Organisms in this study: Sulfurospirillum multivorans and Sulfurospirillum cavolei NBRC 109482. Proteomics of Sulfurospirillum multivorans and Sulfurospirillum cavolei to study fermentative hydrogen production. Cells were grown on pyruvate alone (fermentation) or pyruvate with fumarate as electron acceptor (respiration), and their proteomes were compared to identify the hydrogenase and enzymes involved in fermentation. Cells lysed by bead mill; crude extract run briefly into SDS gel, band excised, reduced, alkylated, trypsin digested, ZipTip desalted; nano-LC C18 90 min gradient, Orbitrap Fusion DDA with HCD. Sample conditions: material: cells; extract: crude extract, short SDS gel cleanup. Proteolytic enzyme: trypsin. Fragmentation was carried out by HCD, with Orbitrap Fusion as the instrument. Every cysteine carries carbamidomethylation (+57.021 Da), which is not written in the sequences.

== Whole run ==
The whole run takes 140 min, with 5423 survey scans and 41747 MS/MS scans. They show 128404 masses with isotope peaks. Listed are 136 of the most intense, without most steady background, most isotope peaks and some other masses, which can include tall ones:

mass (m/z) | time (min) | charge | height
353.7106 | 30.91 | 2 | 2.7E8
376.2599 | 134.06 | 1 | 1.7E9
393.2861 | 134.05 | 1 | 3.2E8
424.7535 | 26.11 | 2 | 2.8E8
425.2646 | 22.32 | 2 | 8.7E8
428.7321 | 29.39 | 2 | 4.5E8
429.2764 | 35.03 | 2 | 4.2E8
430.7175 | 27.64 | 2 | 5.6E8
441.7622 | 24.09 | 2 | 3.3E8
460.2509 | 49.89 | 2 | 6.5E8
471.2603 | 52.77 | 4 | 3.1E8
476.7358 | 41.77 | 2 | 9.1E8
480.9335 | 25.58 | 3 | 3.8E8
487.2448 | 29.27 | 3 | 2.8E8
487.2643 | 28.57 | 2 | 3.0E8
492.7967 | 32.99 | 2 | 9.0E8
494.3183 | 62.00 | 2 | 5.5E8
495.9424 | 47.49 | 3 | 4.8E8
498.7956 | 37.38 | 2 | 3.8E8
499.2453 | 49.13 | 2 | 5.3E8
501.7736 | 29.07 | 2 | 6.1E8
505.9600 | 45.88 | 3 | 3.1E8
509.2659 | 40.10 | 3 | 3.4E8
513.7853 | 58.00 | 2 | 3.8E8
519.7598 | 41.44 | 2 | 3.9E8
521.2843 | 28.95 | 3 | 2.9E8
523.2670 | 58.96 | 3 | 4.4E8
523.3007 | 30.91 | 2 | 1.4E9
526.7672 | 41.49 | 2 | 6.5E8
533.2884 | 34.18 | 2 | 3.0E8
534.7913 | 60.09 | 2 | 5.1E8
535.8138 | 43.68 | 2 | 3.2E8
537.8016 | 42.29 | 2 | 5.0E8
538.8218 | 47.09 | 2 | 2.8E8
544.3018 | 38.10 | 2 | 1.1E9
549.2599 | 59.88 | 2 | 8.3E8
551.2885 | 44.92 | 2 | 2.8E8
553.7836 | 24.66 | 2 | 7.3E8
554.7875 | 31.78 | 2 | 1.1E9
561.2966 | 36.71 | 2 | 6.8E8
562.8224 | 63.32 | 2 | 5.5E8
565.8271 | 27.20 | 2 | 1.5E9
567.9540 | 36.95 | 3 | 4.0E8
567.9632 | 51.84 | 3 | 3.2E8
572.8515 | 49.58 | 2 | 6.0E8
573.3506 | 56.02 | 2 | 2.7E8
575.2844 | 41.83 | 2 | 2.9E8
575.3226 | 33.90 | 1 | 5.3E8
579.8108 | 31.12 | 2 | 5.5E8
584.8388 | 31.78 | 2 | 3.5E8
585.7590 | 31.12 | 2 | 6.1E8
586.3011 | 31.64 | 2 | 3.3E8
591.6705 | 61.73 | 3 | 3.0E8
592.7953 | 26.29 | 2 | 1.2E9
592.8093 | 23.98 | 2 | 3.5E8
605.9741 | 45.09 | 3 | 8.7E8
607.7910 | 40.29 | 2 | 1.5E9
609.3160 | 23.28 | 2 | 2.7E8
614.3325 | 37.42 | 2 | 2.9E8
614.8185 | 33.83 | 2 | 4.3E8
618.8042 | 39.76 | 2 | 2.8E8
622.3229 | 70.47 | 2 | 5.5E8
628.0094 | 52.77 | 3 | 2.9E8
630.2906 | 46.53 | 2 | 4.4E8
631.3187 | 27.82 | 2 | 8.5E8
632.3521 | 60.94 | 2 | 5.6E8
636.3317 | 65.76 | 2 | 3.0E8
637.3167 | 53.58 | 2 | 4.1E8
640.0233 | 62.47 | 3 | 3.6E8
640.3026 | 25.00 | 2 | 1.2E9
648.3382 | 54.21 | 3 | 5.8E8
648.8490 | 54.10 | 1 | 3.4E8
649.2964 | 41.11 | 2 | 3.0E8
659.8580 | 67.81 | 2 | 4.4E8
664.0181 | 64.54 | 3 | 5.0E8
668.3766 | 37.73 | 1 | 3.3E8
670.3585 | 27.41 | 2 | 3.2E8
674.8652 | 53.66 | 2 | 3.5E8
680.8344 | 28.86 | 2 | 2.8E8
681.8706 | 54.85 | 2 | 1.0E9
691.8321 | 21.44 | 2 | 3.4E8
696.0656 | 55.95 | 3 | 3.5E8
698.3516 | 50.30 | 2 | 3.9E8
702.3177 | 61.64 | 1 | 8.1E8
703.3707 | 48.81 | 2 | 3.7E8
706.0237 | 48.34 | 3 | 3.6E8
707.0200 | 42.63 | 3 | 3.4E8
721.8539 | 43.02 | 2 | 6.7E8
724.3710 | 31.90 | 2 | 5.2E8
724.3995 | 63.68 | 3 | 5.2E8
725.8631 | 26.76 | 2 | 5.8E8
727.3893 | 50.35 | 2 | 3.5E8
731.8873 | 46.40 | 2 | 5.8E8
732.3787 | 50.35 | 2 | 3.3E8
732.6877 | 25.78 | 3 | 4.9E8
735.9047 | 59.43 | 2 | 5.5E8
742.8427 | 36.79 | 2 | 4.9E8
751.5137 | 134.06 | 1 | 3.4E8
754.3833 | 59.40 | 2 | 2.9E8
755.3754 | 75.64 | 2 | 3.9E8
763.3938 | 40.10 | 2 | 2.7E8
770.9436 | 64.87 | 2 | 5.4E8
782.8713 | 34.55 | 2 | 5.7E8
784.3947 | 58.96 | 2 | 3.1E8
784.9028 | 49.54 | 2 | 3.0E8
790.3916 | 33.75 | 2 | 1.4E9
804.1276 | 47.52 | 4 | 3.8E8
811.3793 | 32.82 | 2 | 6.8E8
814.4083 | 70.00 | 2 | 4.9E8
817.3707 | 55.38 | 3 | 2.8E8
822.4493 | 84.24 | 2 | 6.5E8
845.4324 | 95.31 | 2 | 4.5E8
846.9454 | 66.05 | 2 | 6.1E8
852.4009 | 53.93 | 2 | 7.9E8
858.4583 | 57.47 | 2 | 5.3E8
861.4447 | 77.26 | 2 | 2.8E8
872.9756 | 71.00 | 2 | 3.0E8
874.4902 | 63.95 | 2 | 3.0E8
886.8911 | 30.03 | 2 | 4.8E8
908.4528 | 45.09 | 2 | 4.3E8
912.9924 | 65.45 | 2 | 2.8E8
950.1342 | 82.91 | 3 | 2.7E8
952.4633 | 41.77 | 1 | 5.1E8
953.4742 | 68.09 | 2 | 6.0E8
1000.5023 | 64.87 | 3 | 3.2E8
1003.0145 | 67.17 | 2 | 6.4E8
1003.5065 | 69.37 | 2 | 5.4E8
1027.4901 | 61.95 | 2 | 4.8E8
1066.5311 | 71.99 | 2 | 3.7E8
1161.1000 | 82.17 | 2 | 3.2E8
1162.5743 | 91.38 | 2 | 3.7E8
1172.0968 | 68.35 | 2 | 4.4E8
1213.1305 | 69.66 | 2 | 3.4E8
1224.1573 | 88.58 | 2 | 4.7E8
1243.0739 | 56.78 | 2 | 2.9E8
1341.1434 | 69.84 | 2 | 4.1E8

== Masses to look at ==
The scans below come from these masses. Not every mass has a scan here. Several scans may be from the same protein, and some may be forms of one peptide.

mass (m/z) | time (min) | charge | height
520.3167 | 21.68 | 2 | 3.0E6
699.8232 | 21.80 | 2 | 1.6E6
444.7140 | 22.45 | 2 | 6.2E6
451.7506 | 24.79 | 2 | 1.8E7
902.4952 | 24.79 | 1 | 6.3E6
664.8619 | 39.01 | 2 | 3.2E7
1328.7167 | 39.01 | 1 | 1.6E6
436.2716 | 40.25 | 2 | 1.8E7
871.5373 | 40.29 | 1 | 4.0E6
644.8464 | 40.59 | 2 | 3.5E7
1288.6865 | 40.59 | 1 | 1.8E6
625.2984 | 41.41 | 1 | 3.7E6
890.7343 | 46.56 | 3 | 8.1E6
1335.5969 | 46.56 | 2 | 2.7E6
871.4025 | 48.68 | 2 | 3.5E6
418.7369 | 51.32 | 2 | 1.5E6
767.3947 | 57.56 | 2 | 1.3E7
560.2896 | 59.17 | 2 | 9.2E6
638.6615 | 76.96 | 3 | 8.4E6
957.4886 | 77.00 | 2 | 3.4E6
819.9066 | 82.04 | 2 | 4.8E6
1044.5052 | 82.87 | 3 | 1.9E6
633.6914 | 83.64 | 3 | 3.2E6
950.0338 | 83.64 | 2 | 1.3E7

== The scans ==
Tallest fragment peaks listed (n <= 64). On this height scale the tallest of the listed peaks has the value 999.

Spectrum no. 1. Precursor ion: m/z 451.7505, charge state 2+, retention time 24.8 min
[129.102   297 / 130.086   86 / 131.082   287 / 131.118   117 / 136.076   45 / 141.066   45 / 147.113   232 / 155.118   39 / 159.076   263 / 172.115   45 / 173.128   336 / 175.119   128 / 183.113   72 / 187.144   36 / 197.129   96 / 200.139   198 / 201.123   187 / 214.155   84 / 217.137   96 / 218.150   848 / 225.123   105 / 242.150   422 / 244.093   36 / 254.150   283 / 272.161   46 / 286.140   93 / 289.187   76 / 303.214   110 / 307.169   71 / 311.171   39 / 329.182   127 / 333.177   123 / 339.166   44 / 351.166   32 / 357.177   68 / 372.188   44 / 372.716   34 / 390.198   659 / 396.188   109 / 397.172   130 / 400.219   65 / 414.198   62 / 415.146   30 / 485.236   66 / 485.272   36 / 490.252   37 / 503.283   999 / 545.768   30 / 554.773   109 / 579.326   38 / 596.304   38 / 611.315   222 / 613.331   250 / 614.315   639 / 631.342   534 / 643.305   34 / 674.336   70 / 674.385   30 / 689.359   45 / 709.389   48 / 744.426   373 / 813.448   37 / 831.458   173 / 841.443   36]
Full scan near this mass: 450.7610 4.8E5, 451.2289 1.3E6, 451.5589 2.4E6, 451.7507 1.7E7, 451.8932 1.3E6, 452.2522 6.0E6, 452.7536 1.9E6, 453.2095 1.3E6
Putative peptide: ASLQIGDAK (high, 99%)
Marked peaks: y1-H2O 129.102, y1-NH3 130.086, a2 131.082, b2-H2O 141.066, y1 147.113, b2 159.076, y2-H2O 200.139, y2-NH3 201.123, int. LQ-CO 214.155, y2 218.150, int. LQ 242.150, int. GDA 244.093, b3-H2O 254.150, b3 272.161, int. IGD 286.140, y6-H2O^2+ 307.169, int. SLQ-H2O 311.171, int. SLQ 329.182, y3 333.177, int. IGDA 357.177, y4-H2O 372.188, y7^2+ 372.716, y4 390.198, b4 400.219, int. QIGD 414.198, y5-H2O 485.272, y5 503.283, y6-H2O 613.331, y6-NH3 614.315, y6 631.342, y7 744.426, y8-H2O 813.448, y8 831.458

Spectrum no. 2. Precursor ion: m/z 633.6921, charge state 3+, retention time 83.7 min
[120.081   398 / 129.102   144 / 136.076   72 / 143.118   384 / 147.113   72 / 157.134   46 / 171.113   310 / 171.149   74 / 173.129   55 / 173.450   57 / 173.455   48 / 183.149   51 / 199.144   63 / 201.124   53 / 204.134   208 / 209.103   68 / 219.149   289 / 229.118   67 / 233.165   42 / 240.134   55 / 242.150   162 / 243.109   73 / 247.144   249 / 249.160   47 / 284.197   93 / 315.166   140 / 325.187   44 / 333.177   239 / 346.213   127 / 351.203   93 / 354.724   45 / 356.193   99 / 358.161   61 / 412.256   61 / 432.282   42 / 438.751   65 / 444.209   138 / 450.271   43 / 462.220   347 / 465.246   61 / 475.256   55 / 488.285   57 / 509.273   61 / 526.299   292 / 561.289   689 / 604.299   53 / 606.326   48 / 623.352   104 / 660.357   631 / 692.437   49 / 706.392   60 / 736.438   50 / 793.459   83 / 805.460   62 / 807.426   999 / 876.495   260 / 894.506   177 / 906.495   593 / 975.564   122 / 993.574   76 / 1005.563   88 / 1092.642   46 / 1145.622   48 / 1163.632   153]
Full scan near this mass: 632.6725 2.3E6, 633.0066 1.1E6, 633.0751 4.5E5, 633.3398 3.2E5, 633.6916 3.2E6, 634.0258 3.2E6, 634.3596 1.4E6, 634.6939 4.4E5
Putative peptide: AVLQNPLGTVVFVVEEGK (high, 99%)
Marked peaks: Imm-F 120.081, y1-H2O 129.102, a2 143.118, y1 147.113, b2 171.113, int. VV-CO 171.149, int. TV-CO 173.129, int. VV 199.144, int. TV 201.124, y2 204.134, int. VF-CO 219.149, int. VE 229.118, int. LQ 242.150, int. QN 243.109, int. VF 247.144, b3 284.197, y3-H2O 315.166, int. NPL 325.187, y3 333.177, int. VVF 346.213, int. LQN 356.193, int. VEE 358.161, b4 412.256, y4-H2O 444.209, y4 462.220, int. FVVE 475.256, b5-NH3 509.273, b5 526.299, y5 561.289, b6-NH3 606.326, b6 623.352, y6 660.357, b7 736.438, b8 793.459, y7 807.426, b9-H2O 876.495, b9 894.506, y8 906.495, b10-H2O 975.564, b10 993.574, y9 1005.563, b11 1092.642, y11-H2O 1145.622, y11 1163.632

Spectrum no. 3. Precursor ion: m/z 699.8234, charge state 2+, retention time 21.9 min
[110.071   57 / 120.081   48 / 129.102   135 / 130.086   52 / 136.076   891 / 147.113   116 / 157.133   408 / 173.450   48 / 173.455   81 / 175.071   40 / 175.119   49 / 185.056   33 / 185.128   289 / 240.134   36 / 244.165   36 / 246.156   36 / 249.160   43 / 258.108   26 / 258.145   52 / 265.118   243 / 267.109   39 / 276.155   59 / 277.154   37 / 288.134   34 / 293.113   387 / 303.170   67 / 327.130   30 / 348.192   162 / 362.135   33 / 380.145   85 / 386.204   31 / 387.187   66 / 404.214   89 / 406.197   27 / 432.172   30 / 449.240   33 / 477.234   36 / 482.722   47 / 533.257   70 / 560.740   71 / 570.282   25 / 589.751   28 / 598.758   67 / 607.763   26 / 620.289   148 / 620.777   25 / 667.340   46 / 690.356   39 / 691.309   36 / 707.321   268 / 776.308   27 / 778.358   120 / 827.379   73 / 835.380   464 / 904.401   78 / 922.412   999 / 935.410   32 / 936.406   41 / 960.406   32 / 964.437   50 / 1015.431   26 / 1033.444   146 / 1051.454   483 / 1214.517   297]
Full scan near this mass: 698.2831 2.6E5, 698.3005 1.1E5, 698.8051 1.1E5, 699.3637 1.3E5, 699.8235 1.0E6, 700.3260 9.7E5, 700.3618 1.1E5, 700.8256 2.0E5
Putative peptide: ALYESGASSEQEK (high, 99%)
Marked peaks: y1-H2O 129.102, y1-NH3 130.086, Imm-Y 136.076, y1 147.113, a2 157.133, int. SS 175.071, b2 185.128, int. LY-CO 249.160, int. EQ 258.108, y2-H2O 258.145, int. YE-CO 265.118, y2 276.155, int. LY 277.154, int. YE 293.113, b3 348.192, int. YES-H2O 362.135, int. YES 380.145, y3-H2O 386.204, y3-NH3 387.187, y3 404.214, int. LYE 406.197, int. SSEQ 432.172, a4 449.240, b4 477.234, y4 533.257, y11-H2O^2+ 598.758, y11^2+ 607.763, y5 620.289, p-NH3^2+ 691.309, y6 707.321, y7 778.358, y8 835.380, y9-H2O 904.401, y9 922.412, y10-H2O 1033.444, y10 1051.454, y11 1214.517

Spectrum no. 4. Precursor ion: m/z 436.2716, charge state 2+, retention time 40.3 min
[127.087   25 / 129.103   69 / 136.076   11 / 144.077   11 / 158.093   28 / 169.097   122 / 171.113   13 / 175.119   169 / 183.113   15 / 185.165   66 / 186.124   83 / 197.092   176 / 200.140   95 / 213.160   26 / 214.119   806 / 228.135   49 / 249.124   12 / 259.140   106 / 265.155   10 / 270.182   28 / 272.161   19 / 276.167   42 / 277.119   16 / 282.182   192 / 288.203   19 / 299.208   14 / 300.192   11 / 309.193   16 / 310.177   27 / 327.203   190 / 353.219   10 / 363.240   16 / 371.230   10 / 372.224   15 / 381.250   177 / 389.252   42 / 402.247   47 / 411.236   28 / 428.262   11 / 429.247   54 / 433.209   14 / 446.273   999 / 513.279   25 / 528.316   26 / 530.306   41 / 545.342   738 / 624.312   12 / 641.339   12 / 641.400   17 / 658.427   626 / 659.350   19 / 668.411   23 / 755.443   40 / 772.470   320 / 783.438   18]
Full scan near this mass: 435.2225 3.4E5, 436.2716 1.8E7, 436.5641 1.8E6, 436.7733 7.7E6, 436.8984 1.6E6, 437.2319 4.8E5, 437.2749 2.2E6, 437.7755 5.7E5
Putative peptide: VNLVGLTR (high, 99%)
Marked peaks: y1-NH3 158.093, int. GL 171.113, y1 175.119, int. LV-CO 185.165, a2 186.124, b2-NH3 197.092, int. NL-CO 200.140, int. LV 213.160, b2 214.119, int. NL 228.135, y2-NH3 259.140, int. LVG 270.182, int. GLT 272.161, y2 276.167, a3 299.208, b3-H2O 309.193, b3-NH3 310.177, b3 327.203, int. VGLT 371.230, y3-NH3 372.224, y3 389.252, y4-H2O 428.262, y4-NH3 429.247, y4 446.273, y5-NH3 528.316, y5 545.342, y6-NH3 641.400, y6 658.427, y7-NH3 755.443, y7 772.470

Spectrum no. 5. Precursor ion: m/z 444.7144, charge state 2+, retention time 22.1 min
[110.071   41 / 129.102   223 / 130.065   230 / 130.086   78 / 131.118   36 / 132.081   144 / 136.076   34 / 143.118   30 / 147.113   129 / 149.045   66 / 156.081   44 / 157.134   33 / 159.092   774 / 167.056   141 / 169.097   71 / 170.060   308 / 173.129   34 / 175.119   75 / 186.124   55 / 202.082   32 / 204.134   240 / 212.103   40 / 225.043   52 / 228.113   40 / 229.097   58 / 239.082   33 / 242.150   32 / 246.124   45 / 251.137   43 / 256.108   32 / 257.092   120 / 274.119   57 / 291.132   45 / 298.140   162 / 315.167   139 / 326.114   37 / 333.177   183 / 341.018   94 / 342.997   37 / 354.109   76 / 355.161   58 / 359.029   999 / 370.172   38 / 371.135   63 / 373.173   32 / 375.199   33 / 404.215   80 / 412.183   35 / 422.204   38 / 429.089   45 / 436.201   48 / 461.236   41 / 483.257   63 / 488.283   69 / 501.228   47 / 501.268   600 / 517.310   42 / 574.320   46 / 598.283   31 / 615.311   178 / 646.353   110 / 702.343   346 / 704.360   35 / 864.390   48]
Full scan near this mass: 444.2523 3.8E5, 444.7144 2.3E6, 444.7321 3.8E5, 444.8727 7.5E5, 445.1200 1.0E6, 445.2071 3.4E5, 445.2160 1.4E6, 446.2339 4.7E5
Putative peptide: WSNPAEGK (high, 99%)
Marked peaks: y1-H2O 129.102, y1-NH3 130.086, y1 147.113, Imm-W 159.092, int. PA 169.097, y2-H2O 186.124, int. SN 202.082, y2 204.134, int. NP 212.103, a2 246.124, y5^2+ 251.137, b2-H2O 256.108, b2 274.119, int. PAE 298.140, y3-H2O 315.167, y3 333.177, int. PAEG 355.161, int. SNPA 370.172, b3-NH3 371.135, y4 404.215, int. NPAE 412.183, p-NH3^2+ 436.201, y5-H2O 483.257, y5 501.268, y6-NH3 598.283, y6 615.311, y7 702.343

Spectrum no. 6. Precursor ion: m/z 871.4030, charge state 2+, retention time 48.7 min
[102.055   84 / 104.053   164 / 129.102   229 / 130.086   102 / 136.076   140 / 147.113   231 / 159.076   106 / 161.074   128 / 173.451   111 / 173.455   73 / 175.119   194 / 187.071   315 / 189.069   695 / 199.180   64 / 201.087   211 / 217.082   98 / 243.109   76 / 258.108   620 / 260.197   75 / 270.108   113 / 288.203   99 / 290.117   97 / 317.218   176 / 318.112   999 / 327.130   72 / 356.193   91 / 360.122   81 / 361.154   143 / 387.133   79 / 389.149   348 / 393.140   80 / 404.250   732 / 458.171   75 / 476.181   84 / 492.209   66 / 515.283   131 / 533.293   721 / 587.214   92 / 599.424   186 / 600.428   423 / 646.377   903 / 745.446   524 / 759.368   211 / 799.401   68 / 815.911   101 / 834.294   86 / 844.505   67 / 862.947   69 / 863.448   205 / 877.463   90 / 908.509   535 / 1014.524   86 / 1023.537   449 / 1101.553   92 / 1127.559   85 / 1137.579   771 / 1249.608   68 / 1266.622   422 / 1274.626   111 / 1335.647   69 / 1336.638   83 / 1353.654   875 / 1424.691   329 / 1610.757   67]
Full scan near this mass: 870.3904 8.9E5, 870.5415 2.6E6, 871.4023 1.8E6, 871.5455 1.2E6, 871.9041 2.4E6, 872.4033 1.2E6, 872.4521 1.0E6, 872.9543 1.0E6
Putative peptide: MGEASENDYVIESGLK (high, 99%)
Marked peaks: Imm-E 102.055, Imm-M 104.053, y1-H2O 129.102, y1-NH3 130.086, Imm-Y 136.076, y1 147.113, int. AS 159.076, a2 161.074, int. GE 187.071, b2 189.069, int. EA 201.087, int. SE 217.082, int. GEA 258.108, y2 260.197, a3 290.117, y3 317.218, b3 318.112, a4 361.154, b4 389.149, int. NDY 393.140, y4 404.250, b5-H2O 458.171, b5 476.181, int. NDYV 492.209, y5-H2O 515.283, y5 533.293, b6-H2O 587.214, y6 646.377, y7 745.446, b8 834.294, y8 908.509, y9 1023.537, y10 1137.579, y11 1266.622, y12-H2O 1335.647, y12-NH3 1336.638, y12 1353.654, y13 1424.691, y15 1610.757

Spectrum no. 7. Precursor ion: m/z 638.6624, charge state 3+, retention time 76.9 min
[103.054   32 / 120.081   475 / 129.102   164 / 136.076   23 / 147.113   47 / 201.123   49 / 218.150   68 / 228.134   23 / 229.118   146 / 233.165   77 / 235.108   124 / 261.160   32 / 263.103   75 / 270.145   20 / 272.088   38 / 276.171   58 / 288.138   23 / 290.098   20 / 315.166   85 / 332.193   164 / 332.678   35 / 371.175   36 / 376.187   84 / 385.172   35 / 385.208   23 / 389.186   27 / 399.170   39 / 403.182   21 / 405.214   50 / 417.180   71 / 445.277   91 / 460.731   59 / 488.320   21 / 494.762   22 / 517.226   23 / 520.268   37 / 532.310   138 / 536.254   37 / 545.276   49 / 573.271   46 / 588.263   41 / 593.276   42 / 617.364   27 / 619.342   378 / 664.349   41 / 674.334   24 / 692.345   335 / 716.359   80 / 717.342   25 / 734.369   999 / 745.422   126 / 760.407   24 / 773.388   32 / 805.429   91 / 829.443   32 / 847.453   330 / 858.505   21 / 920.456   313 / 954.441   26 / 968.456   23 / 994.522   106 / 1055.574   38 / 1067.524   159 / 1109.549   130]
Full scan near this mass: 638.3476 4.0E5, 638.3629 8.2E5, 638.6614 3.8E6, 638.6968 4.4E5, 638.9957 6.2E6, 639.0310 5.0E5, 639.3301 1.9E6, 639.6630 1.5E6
Putative peptide: FKEMGVIDFLDSSLNAK (high, 99%)
Marked peaks: Imm-F 120.081, y1-H2O 129.102, y1 147.113, y2-NH3 201.123, y2 218.150, int. LN 228.134, int. ID 229.118, int. FL-CO 233.165, int. DF-CO 235.108, int. FL 261.160, int. DF 263.103, int. DSS-H2O 272.088, b2 276.171, b5-H2O^2+ 288.138, int. DSS 290.098, y3-NH3 315.166, y3 332.193, int. KEM-H2O 371.175, int. IDF 376.187, int. GVID 385.208, int. KEM 389.186, int. LDSS 403.182, b3 405.214, int. EMGV 417.180, y4 445.277, b8^2+ 460.731, y5 532.310, b4 536.254, b5 593.276, y6 619.342, a6 664.349, b6-H2O 674.334, b6 692.345, y7-H2O 716.359, y7-NH3 717.342, y7 734.369, b7 805.429, y8-H2O 829.443, y8 847.453, b8 920.456, y9 994.522, b9 1067.524, y10 1109.549

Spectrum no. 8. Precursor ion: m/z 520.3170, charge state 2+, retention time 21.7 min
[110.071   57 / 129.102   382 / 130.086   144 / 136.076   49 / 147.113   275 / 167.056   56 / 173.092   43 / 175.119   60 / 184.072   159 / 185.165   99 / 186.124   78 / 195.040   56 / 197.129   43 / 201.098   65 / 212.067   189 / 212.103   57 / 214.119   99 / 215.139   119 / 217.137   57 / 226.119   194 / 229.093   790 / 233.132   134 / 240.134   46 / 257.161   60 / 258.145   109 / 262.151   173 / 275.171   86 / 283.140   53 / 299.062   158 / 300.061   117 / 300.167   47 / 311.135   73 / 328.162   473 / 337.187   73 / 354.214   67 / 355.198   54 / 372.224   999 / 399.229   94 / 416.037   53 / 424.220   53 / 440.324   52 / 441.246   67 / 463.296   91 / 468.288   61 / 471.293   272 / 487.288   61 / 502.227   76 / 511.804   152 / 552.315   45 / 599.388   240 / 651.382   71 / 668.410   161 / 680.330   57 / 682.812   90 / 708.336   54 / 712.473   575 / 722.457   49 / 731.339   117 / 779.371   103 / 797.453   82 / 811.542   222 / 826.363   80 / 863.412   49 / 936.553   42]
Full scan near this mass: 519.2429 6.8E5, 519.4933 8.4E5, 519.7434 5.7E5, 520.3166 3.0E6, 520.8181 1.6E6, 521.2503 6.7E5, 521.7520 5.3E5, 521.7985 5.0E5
Putative peptide: NNVIKVPQK (high, 99%)
Marked peaks: y1-H2O 129.102, y1-NH3 130.086, y1 147.113, int. NV-CO 186.124, int. VP 197.129, a2 201.098, b2-NH3 212.067, int. NV 214.119, int. PQ 226.119, b2 229.093, y2-H2O 257.161, y2-NH3 258.145, y2 275.171, a3 300.167, b3-NH3 311.135, b3 328.162, y3-H2O 354.214, y3-NH3 355.198, y3 372.224, b4-NH3 424.220, int. VIKV 440.324, b4 441.246, y8^2+ 463.296, y4 471.293, p-NH3^2+ 511.804, b5-NH3 552.315, y5 599.388, b6-NH3 651.382, b6 668.410, y6 712.473, y7 811.542

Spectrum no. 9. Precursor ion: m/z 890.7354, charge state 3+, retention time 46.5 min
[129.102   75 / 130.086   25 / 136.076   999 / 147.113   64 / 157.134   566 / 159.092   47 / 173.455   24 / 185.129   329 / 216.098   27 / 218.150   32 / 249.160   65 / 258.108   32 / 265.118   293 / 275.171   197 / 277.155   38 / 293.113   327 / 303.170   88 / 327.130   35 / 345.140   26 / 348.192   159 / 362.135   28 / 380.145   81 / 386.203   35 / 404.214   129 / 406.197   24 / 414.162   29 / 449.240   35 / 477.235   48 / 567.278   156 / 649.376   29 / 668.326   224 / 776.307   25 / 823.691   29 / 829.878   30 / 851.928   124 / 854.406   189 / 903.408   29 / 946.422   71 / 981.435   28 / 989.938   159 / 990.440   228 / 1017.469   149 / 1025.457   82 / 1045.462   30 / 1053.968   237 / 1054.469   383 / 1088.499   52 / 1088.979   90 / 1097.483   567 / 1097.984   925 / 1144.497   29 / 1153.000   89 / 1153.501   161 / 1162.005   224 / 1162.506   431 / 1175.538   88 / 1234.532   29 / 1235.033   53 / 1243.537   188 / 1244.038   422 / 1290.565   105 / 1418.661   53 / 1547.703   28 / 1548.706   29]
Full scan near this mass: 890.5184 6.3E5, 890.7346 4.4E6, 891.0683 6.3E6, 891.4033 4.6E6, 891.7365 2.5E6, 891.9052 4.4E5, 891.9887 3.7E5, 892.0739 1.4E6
Relative to scan 3, the neutral mass is about 1271.55 Da heavier. Recurring here: that scan's b2, b3, b4 and y1. Moved by the same mass, divided by the ion's charge: scan 3's y2 to 1547.703 (y13 here), y11^2+ to 1243.537 (y22^2+ here).
Putative peptide: ALYESGASSEQEKDSAYWTYEGAK (high, 99%)
Marked peaks: y1-H2O 129.102, y1-NH3 130.086, Imm-Y 136.076, y1 147.113, a2 157.134, Imm-W 159.092, b2 185.129, int. SGA 216.098, y2 218.150, int. LY-CO 249.160, int. EQ 258.108, int. TY 265.118, y3 275.171, int. LY 277.155, int. YE 293.113, int. SEQ-H2O 327.130, int. SEQ 345.140, b3 348.192, int. YES-H2O 362.135, int. YES 380.145, y4-H2O 386.203, y4 404.214, int. LYE 406.197, a4 449.240, b4 477.235, y5 567.278, y6 668.326, y14-NH3^2+ 829.878, y7 854.406, y16^2+ 946.422, y17^2+ 989.938, y17^2+ isotope 990.440, y8 1017.469, y18^2+ 1025.457, y19-NH3^2+ 1045.462, y19^2+ 1053.968, y19^2+ isotope 1054.469, y9 1088.499, y20-NH3^2+ 1088.979, y20^2+ 1097.483, y20^2+ isotope 1097.984, y21-H2O^2+ 1153.000, y21-NH3^2+ 1153.501, y21^2+ 1162.005, y21^2+ isotope 1162.506, y10 1175.538, b12-H2O 1234.532, y22-NH3^2+ 1235.033, y22^2+ 1243.537, y22^2+ isotope 1244.038, y11 1290.565, y12 1418.661, y13 1547.703, y13 isotope 1548.706

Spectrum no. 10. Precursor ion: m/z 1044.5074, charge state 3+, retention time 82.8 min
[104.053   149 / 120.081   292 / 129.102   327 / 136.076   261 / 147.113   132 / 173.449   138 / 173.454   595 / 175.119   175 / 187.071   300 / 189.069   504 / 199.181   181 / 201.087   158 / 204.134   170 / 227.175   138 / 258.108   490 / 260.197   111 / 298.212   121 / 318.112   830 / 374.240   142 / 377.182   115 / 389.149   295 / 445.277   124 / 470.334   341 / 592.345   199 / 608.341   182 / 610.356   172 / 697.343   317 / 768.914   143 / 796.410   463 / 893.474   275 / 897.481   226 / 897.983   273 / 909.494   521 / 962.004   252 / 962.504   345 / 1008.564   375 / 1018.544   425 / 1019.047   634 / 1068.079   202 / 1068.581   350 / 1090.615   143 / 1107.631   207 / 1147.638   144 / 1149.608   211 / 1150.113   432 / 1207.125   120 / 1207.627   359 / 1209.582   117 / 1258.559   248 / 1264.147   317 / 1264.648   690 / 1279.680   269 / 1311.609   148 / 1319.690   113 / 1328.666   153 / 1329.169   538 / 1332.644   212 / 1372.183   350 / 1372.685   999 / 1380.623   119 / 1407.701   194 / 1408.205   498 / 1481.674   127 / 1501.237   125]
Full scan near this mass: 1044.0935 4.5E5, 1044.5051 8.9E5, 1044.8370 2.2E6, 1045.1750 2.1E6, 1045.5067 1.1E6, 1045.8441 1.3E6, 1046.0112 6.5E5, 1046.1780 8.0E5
Against scan 6, this peptide measures about 1389.71 Da heavier. Recurring here: scan 6's b2, b3 and b4.
Putative peptide: MGEASENDYVIESGLKEGDVVIVNNFFR (high, 99%)
Marked peaks: Imm-M 104.053, Imm-F 120.081, Imm-Y 136.076, y1 175.119, int. GE 187.071, b2 189.069, int. EA 201.087, int. GEA 258.108, b3 318.112, b4 389.149, y5 697.343, y13^2+ 768.914, y6 796.410, y16^2+ 897.481, y16^2+ isotope 897.983, y7 909.494, y17^2+ 962.004, y17^2+ isotope 962.504, y8 1008.564, y18^2+ 1018.544, y18^2+ isotope 1019.047, y19^2+ 1068.079, y19^2+ isotope 1068.581, y9 1107.631, y20^2+ 1149.608, y20^2+ isotope 1150.113, y21^2+ 1207.125, b23-NH3^2+ 1209.582, y22^2+ 1264.147, y22^2+ isotope 1264.648, y11 1279.680, y23^2+ 1328.666, y24^2+ 1372.183, y24^2+ isotope 1372.685, y25^2+ 1407.701, y25^2+ isotope 1408.205

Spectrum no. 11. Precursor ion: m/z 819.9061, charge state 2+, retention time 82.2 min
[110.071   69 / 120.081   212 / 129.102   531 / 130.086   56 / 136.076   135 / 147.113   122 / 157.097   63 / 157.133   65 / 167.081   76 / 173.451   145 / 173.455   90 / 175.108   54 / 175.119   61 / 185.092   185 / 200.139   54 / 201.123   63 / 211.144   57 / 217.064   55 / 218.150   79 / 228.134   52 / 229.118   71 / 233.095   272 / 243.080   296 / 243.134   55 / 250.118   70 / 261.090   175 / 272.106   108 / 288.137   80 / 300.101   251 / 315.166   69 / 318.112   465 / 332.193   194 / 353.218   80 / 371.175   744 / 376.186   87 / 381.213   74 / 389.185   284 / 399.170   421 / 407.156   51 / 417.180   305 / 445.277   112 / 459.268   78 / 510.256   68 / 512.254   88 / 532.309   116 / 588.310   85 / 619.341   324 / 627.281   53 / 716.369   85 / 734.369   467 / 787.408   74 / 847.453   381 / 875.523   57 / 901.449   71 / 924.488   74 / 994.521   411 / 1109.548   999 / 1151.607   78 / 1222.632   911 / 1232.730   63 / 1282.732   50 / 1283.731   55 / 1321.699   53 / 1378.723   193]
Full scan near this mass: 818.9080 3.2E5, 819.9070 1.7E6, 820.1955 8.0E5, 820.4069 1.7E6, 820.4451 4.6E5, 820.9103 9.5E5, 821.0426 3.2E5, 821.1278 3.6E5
Against scan 7, this peptide measures about 275.17 Da lighter. The peaks in common include scan 7's y3, y4, y5, y6, y7, y8, y9 and y10. Shifted by that mass: scan 7's b4 to 261.090 (b2 here), b5 to 318.112 (b3 here), b6 to 417.180 (b4 here).
Putative peptide: EMGVIDFLDSSLNAK (high, 99%)
Marked peaks: Imm-F 120.081, y1-H2O 129.102, y1-NH3 130.086, y1 147.113, int. GV 157.097, y2-H2O 200.139, y2-NH3 201.123, y2 218.150, int. LN 228.134, int. ID 229.118, a2 233.095, b2-H2O 243.080, b2 261.090, int. MGV 288.137, b3-H2O 300.101, y3-NH3 315.166, b3 318.112, y3 332.193, int. IDF 376.186, a4 389.185, b4-H2O 399.170, b4 417.180, y4 445.277, b5-H2O 512.254, y5 532.309, y6 619.341, b6-H2O 627.281, y7 734.369, y8 847.453, y9 994.521, y10 1109.548, y11 1222.632, y12 1321.699, y13 1378.723

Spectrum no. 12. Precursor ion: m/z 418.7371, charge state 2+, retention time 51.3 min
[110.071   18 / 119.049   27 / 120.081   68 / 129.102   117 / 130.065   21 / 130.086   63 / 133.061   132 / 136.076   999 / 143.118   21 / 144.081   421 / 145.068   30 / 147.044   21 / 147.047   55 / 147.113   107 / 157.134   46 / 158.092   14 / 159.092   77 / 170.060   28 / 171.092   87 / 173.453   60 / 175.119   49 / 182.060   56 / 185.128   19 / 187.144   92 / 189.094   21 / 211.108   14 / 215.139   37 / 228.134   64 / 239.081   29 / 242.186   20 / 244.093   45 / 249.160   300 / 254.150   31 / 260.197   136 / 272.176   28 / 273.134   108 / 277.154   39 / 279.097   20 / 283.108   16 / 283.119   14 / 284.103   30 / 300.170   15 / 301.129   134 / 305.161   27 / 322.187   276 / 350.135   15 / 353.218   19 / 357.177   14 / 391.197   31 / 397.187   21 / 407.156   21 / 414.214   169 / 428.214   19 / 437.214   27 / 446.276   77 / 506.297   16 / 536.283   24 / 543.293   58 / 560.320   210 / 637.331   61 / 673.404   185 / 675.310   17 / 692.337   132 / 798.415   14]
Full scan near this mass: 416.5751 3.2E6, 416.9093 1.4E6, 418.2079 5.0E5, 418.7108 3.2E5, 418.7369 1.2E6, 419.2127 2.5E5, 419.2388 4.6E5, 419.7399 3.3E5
Putative peptide: no confident match

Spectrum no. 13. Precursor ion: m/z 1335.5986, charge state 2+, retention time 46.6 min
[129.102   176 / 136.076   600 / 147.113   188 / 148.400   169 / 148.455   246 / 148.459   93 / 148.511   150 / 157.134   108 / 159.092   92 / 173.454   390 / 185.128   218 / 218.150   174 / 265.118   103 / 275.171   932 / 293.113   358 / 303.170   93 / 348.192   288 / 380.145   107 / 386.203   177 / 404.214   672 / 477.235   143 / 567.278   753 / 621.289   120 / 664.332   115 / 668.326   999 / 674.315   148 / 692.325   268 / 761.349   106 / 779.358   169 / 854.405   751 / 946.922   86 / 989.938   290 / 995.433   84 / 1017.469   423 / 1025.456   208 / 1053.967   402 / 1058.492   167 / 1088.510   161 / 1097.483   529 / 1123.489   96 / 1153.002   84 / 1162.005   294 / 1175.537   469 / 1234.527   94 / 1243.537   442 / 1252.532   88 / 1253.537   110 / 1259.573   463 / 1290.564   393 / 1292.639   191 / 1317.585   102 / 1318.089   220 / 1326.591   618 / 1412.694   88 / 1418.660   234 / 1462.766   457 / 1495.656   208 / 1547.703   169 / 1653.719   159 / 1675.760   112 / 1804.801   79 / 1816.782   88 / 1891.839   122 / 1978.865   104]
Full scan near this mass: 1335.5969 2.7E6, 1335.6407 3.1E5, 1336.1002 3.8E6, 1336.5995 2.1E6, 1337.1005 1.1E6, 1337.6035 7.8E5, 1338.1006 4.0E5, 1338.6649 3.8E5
Same neutral mass as scan 9, in a different charge state and at about the same time. Recurring here: that scan's y12, y13, y17^2+, y18^2+, y19^2+, y20^2+, y21^2+ and y22^2+.
Putative peptide: ALYESGASSEQEKDSAYWTYEGAK (high, 99%)
Marked peaks: y1-H2O 129.102, Imm-Y 136.076, y1 147.113, a2 157.134, Imm-W 159.092, b2 185.128, y2 218.150, int. TY 265.118, y3 275.171, int. YE 293.113, b3 348.192, int. YES 380.145, y4-H2O 386.203, y4 404.214, b4 477.235, y5 567.278, b6 621.289, a7 664.332, y6 668.326, b7-H2O 674.315, b7 692.325, b8-H2O 761.349, b8 779.358, y7 854.405, y17^2+ 989.938, b10 995.433, y8 1017.469, y18^2+ 1025.456, y19^2+ 1053.967, y9 1088.510, y20^2+ 1097.483, b11 1123.489, y21-H2O^2+ 1153.002, y21^2+ 1162.005, y10 1175.537, b12-H2O 1234.527, y22^2+ 1243.537, b12 1252.532, b23-H2O^2+ 1253.537, y11 1290.564, p-H2O^2+ 1326.591, y12 1418.660, b14 1495.656, y13 1547.703, b16 1653.719, y14 1675.760, y15 1804.801, b17 1816.782, y16 1891.839, y17 1978.865

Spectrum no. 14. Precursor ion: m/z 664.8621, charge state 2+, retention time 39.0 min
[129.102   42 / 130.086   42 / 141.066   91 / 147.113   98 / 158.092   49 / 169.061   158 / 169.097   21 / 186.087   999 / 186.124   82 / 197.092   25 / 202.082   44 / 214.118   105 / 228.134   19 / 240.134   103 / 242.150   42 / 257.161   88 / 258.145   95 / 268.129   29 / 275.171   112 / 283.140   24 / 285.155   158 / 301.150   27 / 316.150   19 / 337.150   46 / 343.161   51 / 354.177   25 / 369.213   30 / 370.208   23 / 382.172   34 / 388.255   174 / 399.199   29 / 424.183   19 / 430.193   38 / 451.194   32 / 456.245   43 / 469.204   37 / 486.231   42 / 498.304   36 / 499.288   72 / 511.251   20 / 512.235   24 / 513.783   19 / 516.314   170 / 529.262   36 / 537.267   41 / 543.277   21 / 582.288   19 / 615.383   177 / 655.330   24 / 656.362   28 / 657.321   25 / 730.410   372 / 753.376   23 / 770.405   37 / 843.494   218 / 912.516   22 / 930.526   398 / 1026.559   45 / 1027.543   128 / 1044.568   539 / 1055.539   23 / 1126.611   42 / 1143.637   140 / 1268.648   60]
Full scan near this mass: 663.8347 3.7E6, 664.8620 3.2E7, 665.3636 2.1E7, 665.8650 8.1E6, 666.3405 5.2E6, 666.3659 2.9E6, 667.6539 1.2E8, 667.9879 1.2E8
Putative peptide: ANVNSLDVQLQK (high, 99%)
Marked peaks: y1-H2O 129.102, y1-NH3 130.086, y1 147.113, a2 158.092, b2-NH3 169.061, b2 186.087, int. NV-CO 186.124, int. NS 202.082, int. NV 214.118, int. VQ 228.134, int. QL 242.150, a3 257.161, y2-NH3 258.145, b3-NH3 268.129, y2 275.171, int. VNS-H2O 283.140, b3 285.155, int. VNS 301.150, int. SLD 316.150, int. DVQ 343.161, int. QLQ 370.208, b4-NH3 382.172, y3 388.255, b4 399.199, int. NSLD 430.193, int. LDVQ 456.245, b5-NH3 469.204, b5 486.231, y4-H2O 498.304, y4-NH3 499.288, y9-H2O^2+ 513.783, y4 516.314, b6-NH3 582.288, y5 615.383, y6 730.410, y7 843.494, y8-H2O 912.516, y8 930.526, y9-H2O 1026.559, y9-NH3 1027.543, y9 1044.568, y10-NH3 1126.611, y10 1143.637

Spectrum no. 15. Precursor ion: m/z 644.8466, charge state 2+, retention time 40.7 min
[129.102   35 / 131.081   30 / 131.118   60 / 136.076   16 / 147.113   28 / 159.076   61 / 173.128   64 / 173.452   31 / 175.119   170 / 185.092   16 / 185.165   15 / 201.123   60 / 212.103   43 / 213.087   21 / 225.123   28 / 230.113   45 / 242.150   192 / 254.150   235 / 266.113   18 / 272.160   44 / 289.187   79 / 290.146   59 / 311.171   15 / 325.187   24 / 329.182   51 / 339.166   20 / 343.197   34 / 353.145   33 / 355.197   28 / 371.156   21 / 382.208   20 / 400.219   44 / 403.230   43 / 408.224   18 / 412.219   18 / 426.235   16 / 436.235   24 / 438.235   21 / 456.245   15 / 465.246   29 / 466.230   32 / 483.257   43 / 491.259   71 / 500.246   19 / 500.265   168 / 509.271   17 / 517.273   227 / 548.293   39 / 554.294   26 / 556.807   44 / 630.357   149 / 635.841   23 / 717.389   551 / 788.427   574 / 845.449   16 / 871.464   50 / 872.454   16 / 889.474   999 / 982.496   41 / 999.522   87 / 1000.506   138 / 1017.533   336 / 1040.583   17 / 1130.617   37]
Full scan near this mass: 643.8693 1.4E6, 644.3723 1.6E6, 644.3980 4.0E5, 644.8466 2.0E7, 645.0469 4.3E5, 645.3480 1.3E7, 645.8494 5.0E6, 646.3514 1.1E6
Putative peptide: ASLQTASINLDR (high, 99%)
Marked peaks: a2 131.081, b2 159.076, int. SL-CO 173.128, y1 175.119, int. SL 201.123, int. QT-H2O 212.103, int. QT 230.113, int. LQ 242.150, b3-H2O 254.150, b3 272.160, y2 290.146, int. SLQ-H2O 311.171, int. LQT-H2O 325.187, int. SLQ 329.182, int. LQT 343.197, b4-H2O 382.208, b4 400.219, y3 403.230, y8-H2O^2+ 436.235, int. INLD 456.245, b5-H2O 483.257, y4-NH3 500.246, y9-H2O^2+ 500.265, y9^2+ 509.271, y4 517.273, b6-H2O 554.294, y10-H2O^2+ 556.807, y5 630.357, p-H2O^2+ 635.841, y6 717.389, y7 788.427, y8-H2O 871.464, y8-NH3 872.454, y8 889.474, y9-H2O 999.522, y9-NH3 1000.506, y9 1017.533, y10 1130.617

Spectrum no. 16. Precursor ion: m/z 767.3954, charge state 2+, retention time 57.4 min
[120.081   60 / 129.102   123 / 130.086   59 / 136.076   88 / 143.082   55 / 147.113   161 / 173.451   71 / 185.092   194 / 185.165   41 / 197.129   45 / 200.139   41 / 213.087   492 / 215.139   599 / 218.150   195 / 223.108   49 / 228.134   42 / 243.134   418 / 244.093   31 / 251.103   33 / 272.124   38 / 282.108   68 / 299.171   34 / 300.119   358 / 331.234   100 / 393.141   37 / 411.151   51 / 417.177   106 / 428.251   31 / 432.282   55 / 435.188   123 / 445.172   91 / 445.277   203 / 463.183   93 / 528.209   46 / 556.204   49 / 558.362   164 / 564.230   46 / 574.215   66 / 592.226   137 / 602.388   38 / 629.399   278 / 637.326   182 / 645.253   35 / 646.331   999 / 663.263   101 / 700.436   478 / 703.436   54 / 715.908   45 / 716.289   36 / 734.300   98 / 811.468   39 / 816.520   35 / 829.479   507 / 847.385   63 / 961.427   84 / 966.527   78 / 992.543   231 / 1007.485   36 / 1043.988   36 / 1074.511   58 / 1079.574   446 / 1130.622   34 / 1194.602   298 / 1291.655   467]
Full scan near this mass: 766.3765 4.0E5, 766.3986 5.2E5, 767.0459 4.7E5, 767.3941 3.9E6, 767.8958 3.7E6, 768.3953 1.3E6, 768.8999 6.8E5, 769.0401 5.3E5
Putative peptide: IEPDSYEAALNLAK (high, 99%)
Marked peaks: y1-H2O 129.102, y1-NH3 130.086, Imm-Y 136.076, int. AA 143.082, y1 147.113, int. PD-CO 185.092, y2-H2O 200.139, int. PD 213.087, a2 215.139, y2 218.150, int. SY-CO 223.108, int. LN 228.134, b2 243.134, int. SY 251.103, int. EAA 272.124, int. PDS-H2O 282.108, int. ALN 299.171, int. PDS 300.119, y3 331.234, y4-NH3 428.251, int. YEAA 435.188, y4 445.277, int. PDSY 463.183, y5 558.362, int. PDSYE 592.226, y6 629.399, y12-H2O^2+ 637.326, y12^2+ 646.331, int. PDSYEA 663.263, y7 700.436, y8-H2O 811.468, y8 829.479, y9 992.543, y10 1079.574, y11 1194.602, y12 1291.655

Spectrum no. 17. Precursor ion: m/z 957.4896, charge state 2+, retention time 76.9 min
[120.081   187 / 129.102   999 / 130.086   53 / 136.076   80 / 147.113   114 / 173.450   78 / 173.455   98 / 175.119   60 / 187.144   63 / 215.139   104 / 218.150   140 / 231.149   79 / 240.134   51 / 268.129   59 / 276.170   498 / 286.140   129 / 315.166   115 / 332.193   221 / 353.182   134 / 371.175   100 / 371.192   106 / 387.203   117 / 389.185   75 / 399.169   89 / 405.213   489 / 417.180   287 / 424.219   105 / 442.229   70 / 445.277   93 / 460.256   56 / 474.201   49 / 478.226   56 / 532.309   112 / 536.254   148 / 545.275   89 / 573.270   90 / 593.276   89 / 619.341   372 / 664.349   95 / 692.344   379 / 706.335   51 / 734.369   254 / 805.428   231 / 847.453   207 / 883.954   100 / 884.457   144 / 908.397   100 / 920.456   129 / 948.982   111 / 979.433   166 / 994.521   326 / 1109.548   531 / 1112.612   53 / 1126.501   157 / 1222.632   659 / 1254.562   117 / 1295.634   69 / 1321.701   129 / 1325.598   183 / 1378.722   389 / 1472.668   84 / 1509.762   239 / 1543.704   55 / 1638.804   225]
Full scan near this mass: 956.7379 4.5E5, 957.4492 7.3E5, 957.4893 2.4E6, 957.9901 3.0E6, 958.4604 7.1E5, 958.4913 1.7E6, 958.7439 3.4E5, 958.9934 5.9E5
The same neutral mass as scan 7, in a different charge state and at about the same time. Shared peaks include scan 7's y3, y4, y5, y6, y7, y8, y9 and y10.
Putative peptide: FKEMGVIDFLDSSLNAK (high, 99%)
Marked peaks: Imm-F 120.081, y1-H2O 129.102, y1-NH3 130.086, y1 147.113, y2 218.150, b2 276.170, y3-NH3 315.166, y3 332.193, int. KEM-H2O 371.175, b3-H2O 387.203, int. KEM 389.185, b3 405.213, int. EMGV 417.180, y4 445.277, y5 532.309, b4 536.254, b5 593.276, y6 619.341, a6 664.349, b6 692.344, y7 734.369, b7 805.428, y8 847.453, y16^2+ 883.954, y16^2+ isotope 884.457, b8 920.456, p-NH3^2+ 948.982, y9 994.521, y10 1109.548, y11 1222.632, b11 1295.634, y12 1321.701, y13 1378.722, y14 1509.762, y15 1638.804

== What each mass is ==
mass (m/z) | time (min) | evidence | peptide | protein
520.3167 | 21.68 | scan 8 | NNVIKVPQK | RND efflux system, periplasmic fusion protein CmeA (A0AA86AM20)
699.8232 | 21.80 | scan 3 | ALYESGASSEQEK | RND efflux system, periplasmic fusion protein CmeA (A0AA86AM20)
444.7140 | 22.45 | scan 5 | WSNPAEGK | RND efflux system, periplasmic fusion protein CmeA (A0AA86AM20)
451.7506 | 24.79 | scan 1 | ASLQIGDAK | RND efflux system, periplasmic fusion protein CmeA (A0AA86AM20)
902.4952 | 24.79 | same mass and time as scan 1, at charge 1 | ASLQIGDAK | RND efflux system, periplasmic fusion protein CmeA (A0AA86AM20)
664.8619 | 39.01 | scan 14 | ANVNSLDVQLQK | RND efflux system, periplasmic fusion protein CmeA (A0AA86AM20)
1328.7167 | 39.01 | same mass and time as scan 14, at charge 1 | ANVNSLDVQLQK | RND efflux system, periplasmic fusion protein CmeA (A0AA86AM20)
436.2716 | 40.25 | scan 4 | VNLVGLTR | RND efflux system, periplasmic fusion protein CmeA (A0AA86AM20)
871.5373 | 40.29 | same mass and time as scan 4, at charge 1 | VNLVGLTR | RND efflux system, periplasmic fusion protein CmeA (A0AA86AM20)
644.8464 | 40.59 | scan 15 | ASLQTASINLDR | RND efflux system, periplasmic fusion protein CmeA (A0AA86AM20)
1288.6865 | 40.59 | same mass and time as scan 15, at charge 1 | ASLQTASINLDR | RND efflux system, periplasmic fusion protein CmeA (A0AA86AM20)
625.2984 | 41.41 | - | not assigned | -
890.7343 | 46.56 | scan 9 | ALYESGASSEQEKDSAYWTYEGAK | RND efflux system, periplasmic fusion protein CmeA (A0AA86AM20)
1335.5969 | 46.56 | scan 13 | ALYESGASSEQEKDSAYWTYEGAK | RND efflux system, periplasmic fusion protein CmeA (A0AA86AM20)
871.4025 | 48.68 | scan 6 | MGEASENDYVIESGLK | RND efflux system, periplasmic fusion protein CmeA (A0AA86AM20)
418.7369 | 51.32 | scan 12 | not assigned | -
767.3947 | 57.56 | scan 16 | IEPDSYEAALNLAK | RND efflux system, periplasmic fusion protein CmeA (A0AA86AM20)
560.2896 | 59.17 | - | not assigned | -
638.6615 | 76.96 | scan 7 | FKEMGVIDFLDSSLNAK | RND efflux system, periplasmic fusion protein CmeA (A0AA86AM20)
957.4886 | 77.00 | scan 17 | FKEMGVIDFLDSSLNAK | RND efflux system, periplasmic fusion protein CmeA (A0AA86AM20)
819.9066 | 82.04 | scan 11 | EMGVIDFLDSSLNAK | RND efflux system, periplasmic fusion protein CmeA (A0AA86AM20)
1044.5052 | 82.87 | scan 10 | MGEASENDYVIESGLKEGDVVIVNNFFR | RND efflux system, periplasmic fusion protein CmeA (A0AA86AM20)
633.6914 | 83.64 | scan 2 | AVLQNPLGTVVFVVEEGK | RND efflux system, periplasmic fusion protein CmeA (A0AA86AM20)
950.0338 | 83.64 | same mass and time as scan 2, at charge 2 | AVLQNPLGTVVFVVEEGK | RND efflux system, periplasmic fusion protein CmeA (A0AA86AM20)

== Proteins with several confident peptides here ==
- Scans 1, 2, 3, 4, 5, 6, 7, 8, 9, 10, 11, 13, 14, 15, 16 and 17: 14 peptides of RND efflux system, periplasmic fusion protein CmeA (SMUL_0829, A0AA86AM20). These scans cover residues 99-124, 134-157, 165-176, 236-243, 246-271, 296-330 and 338-365 of its 383 residues.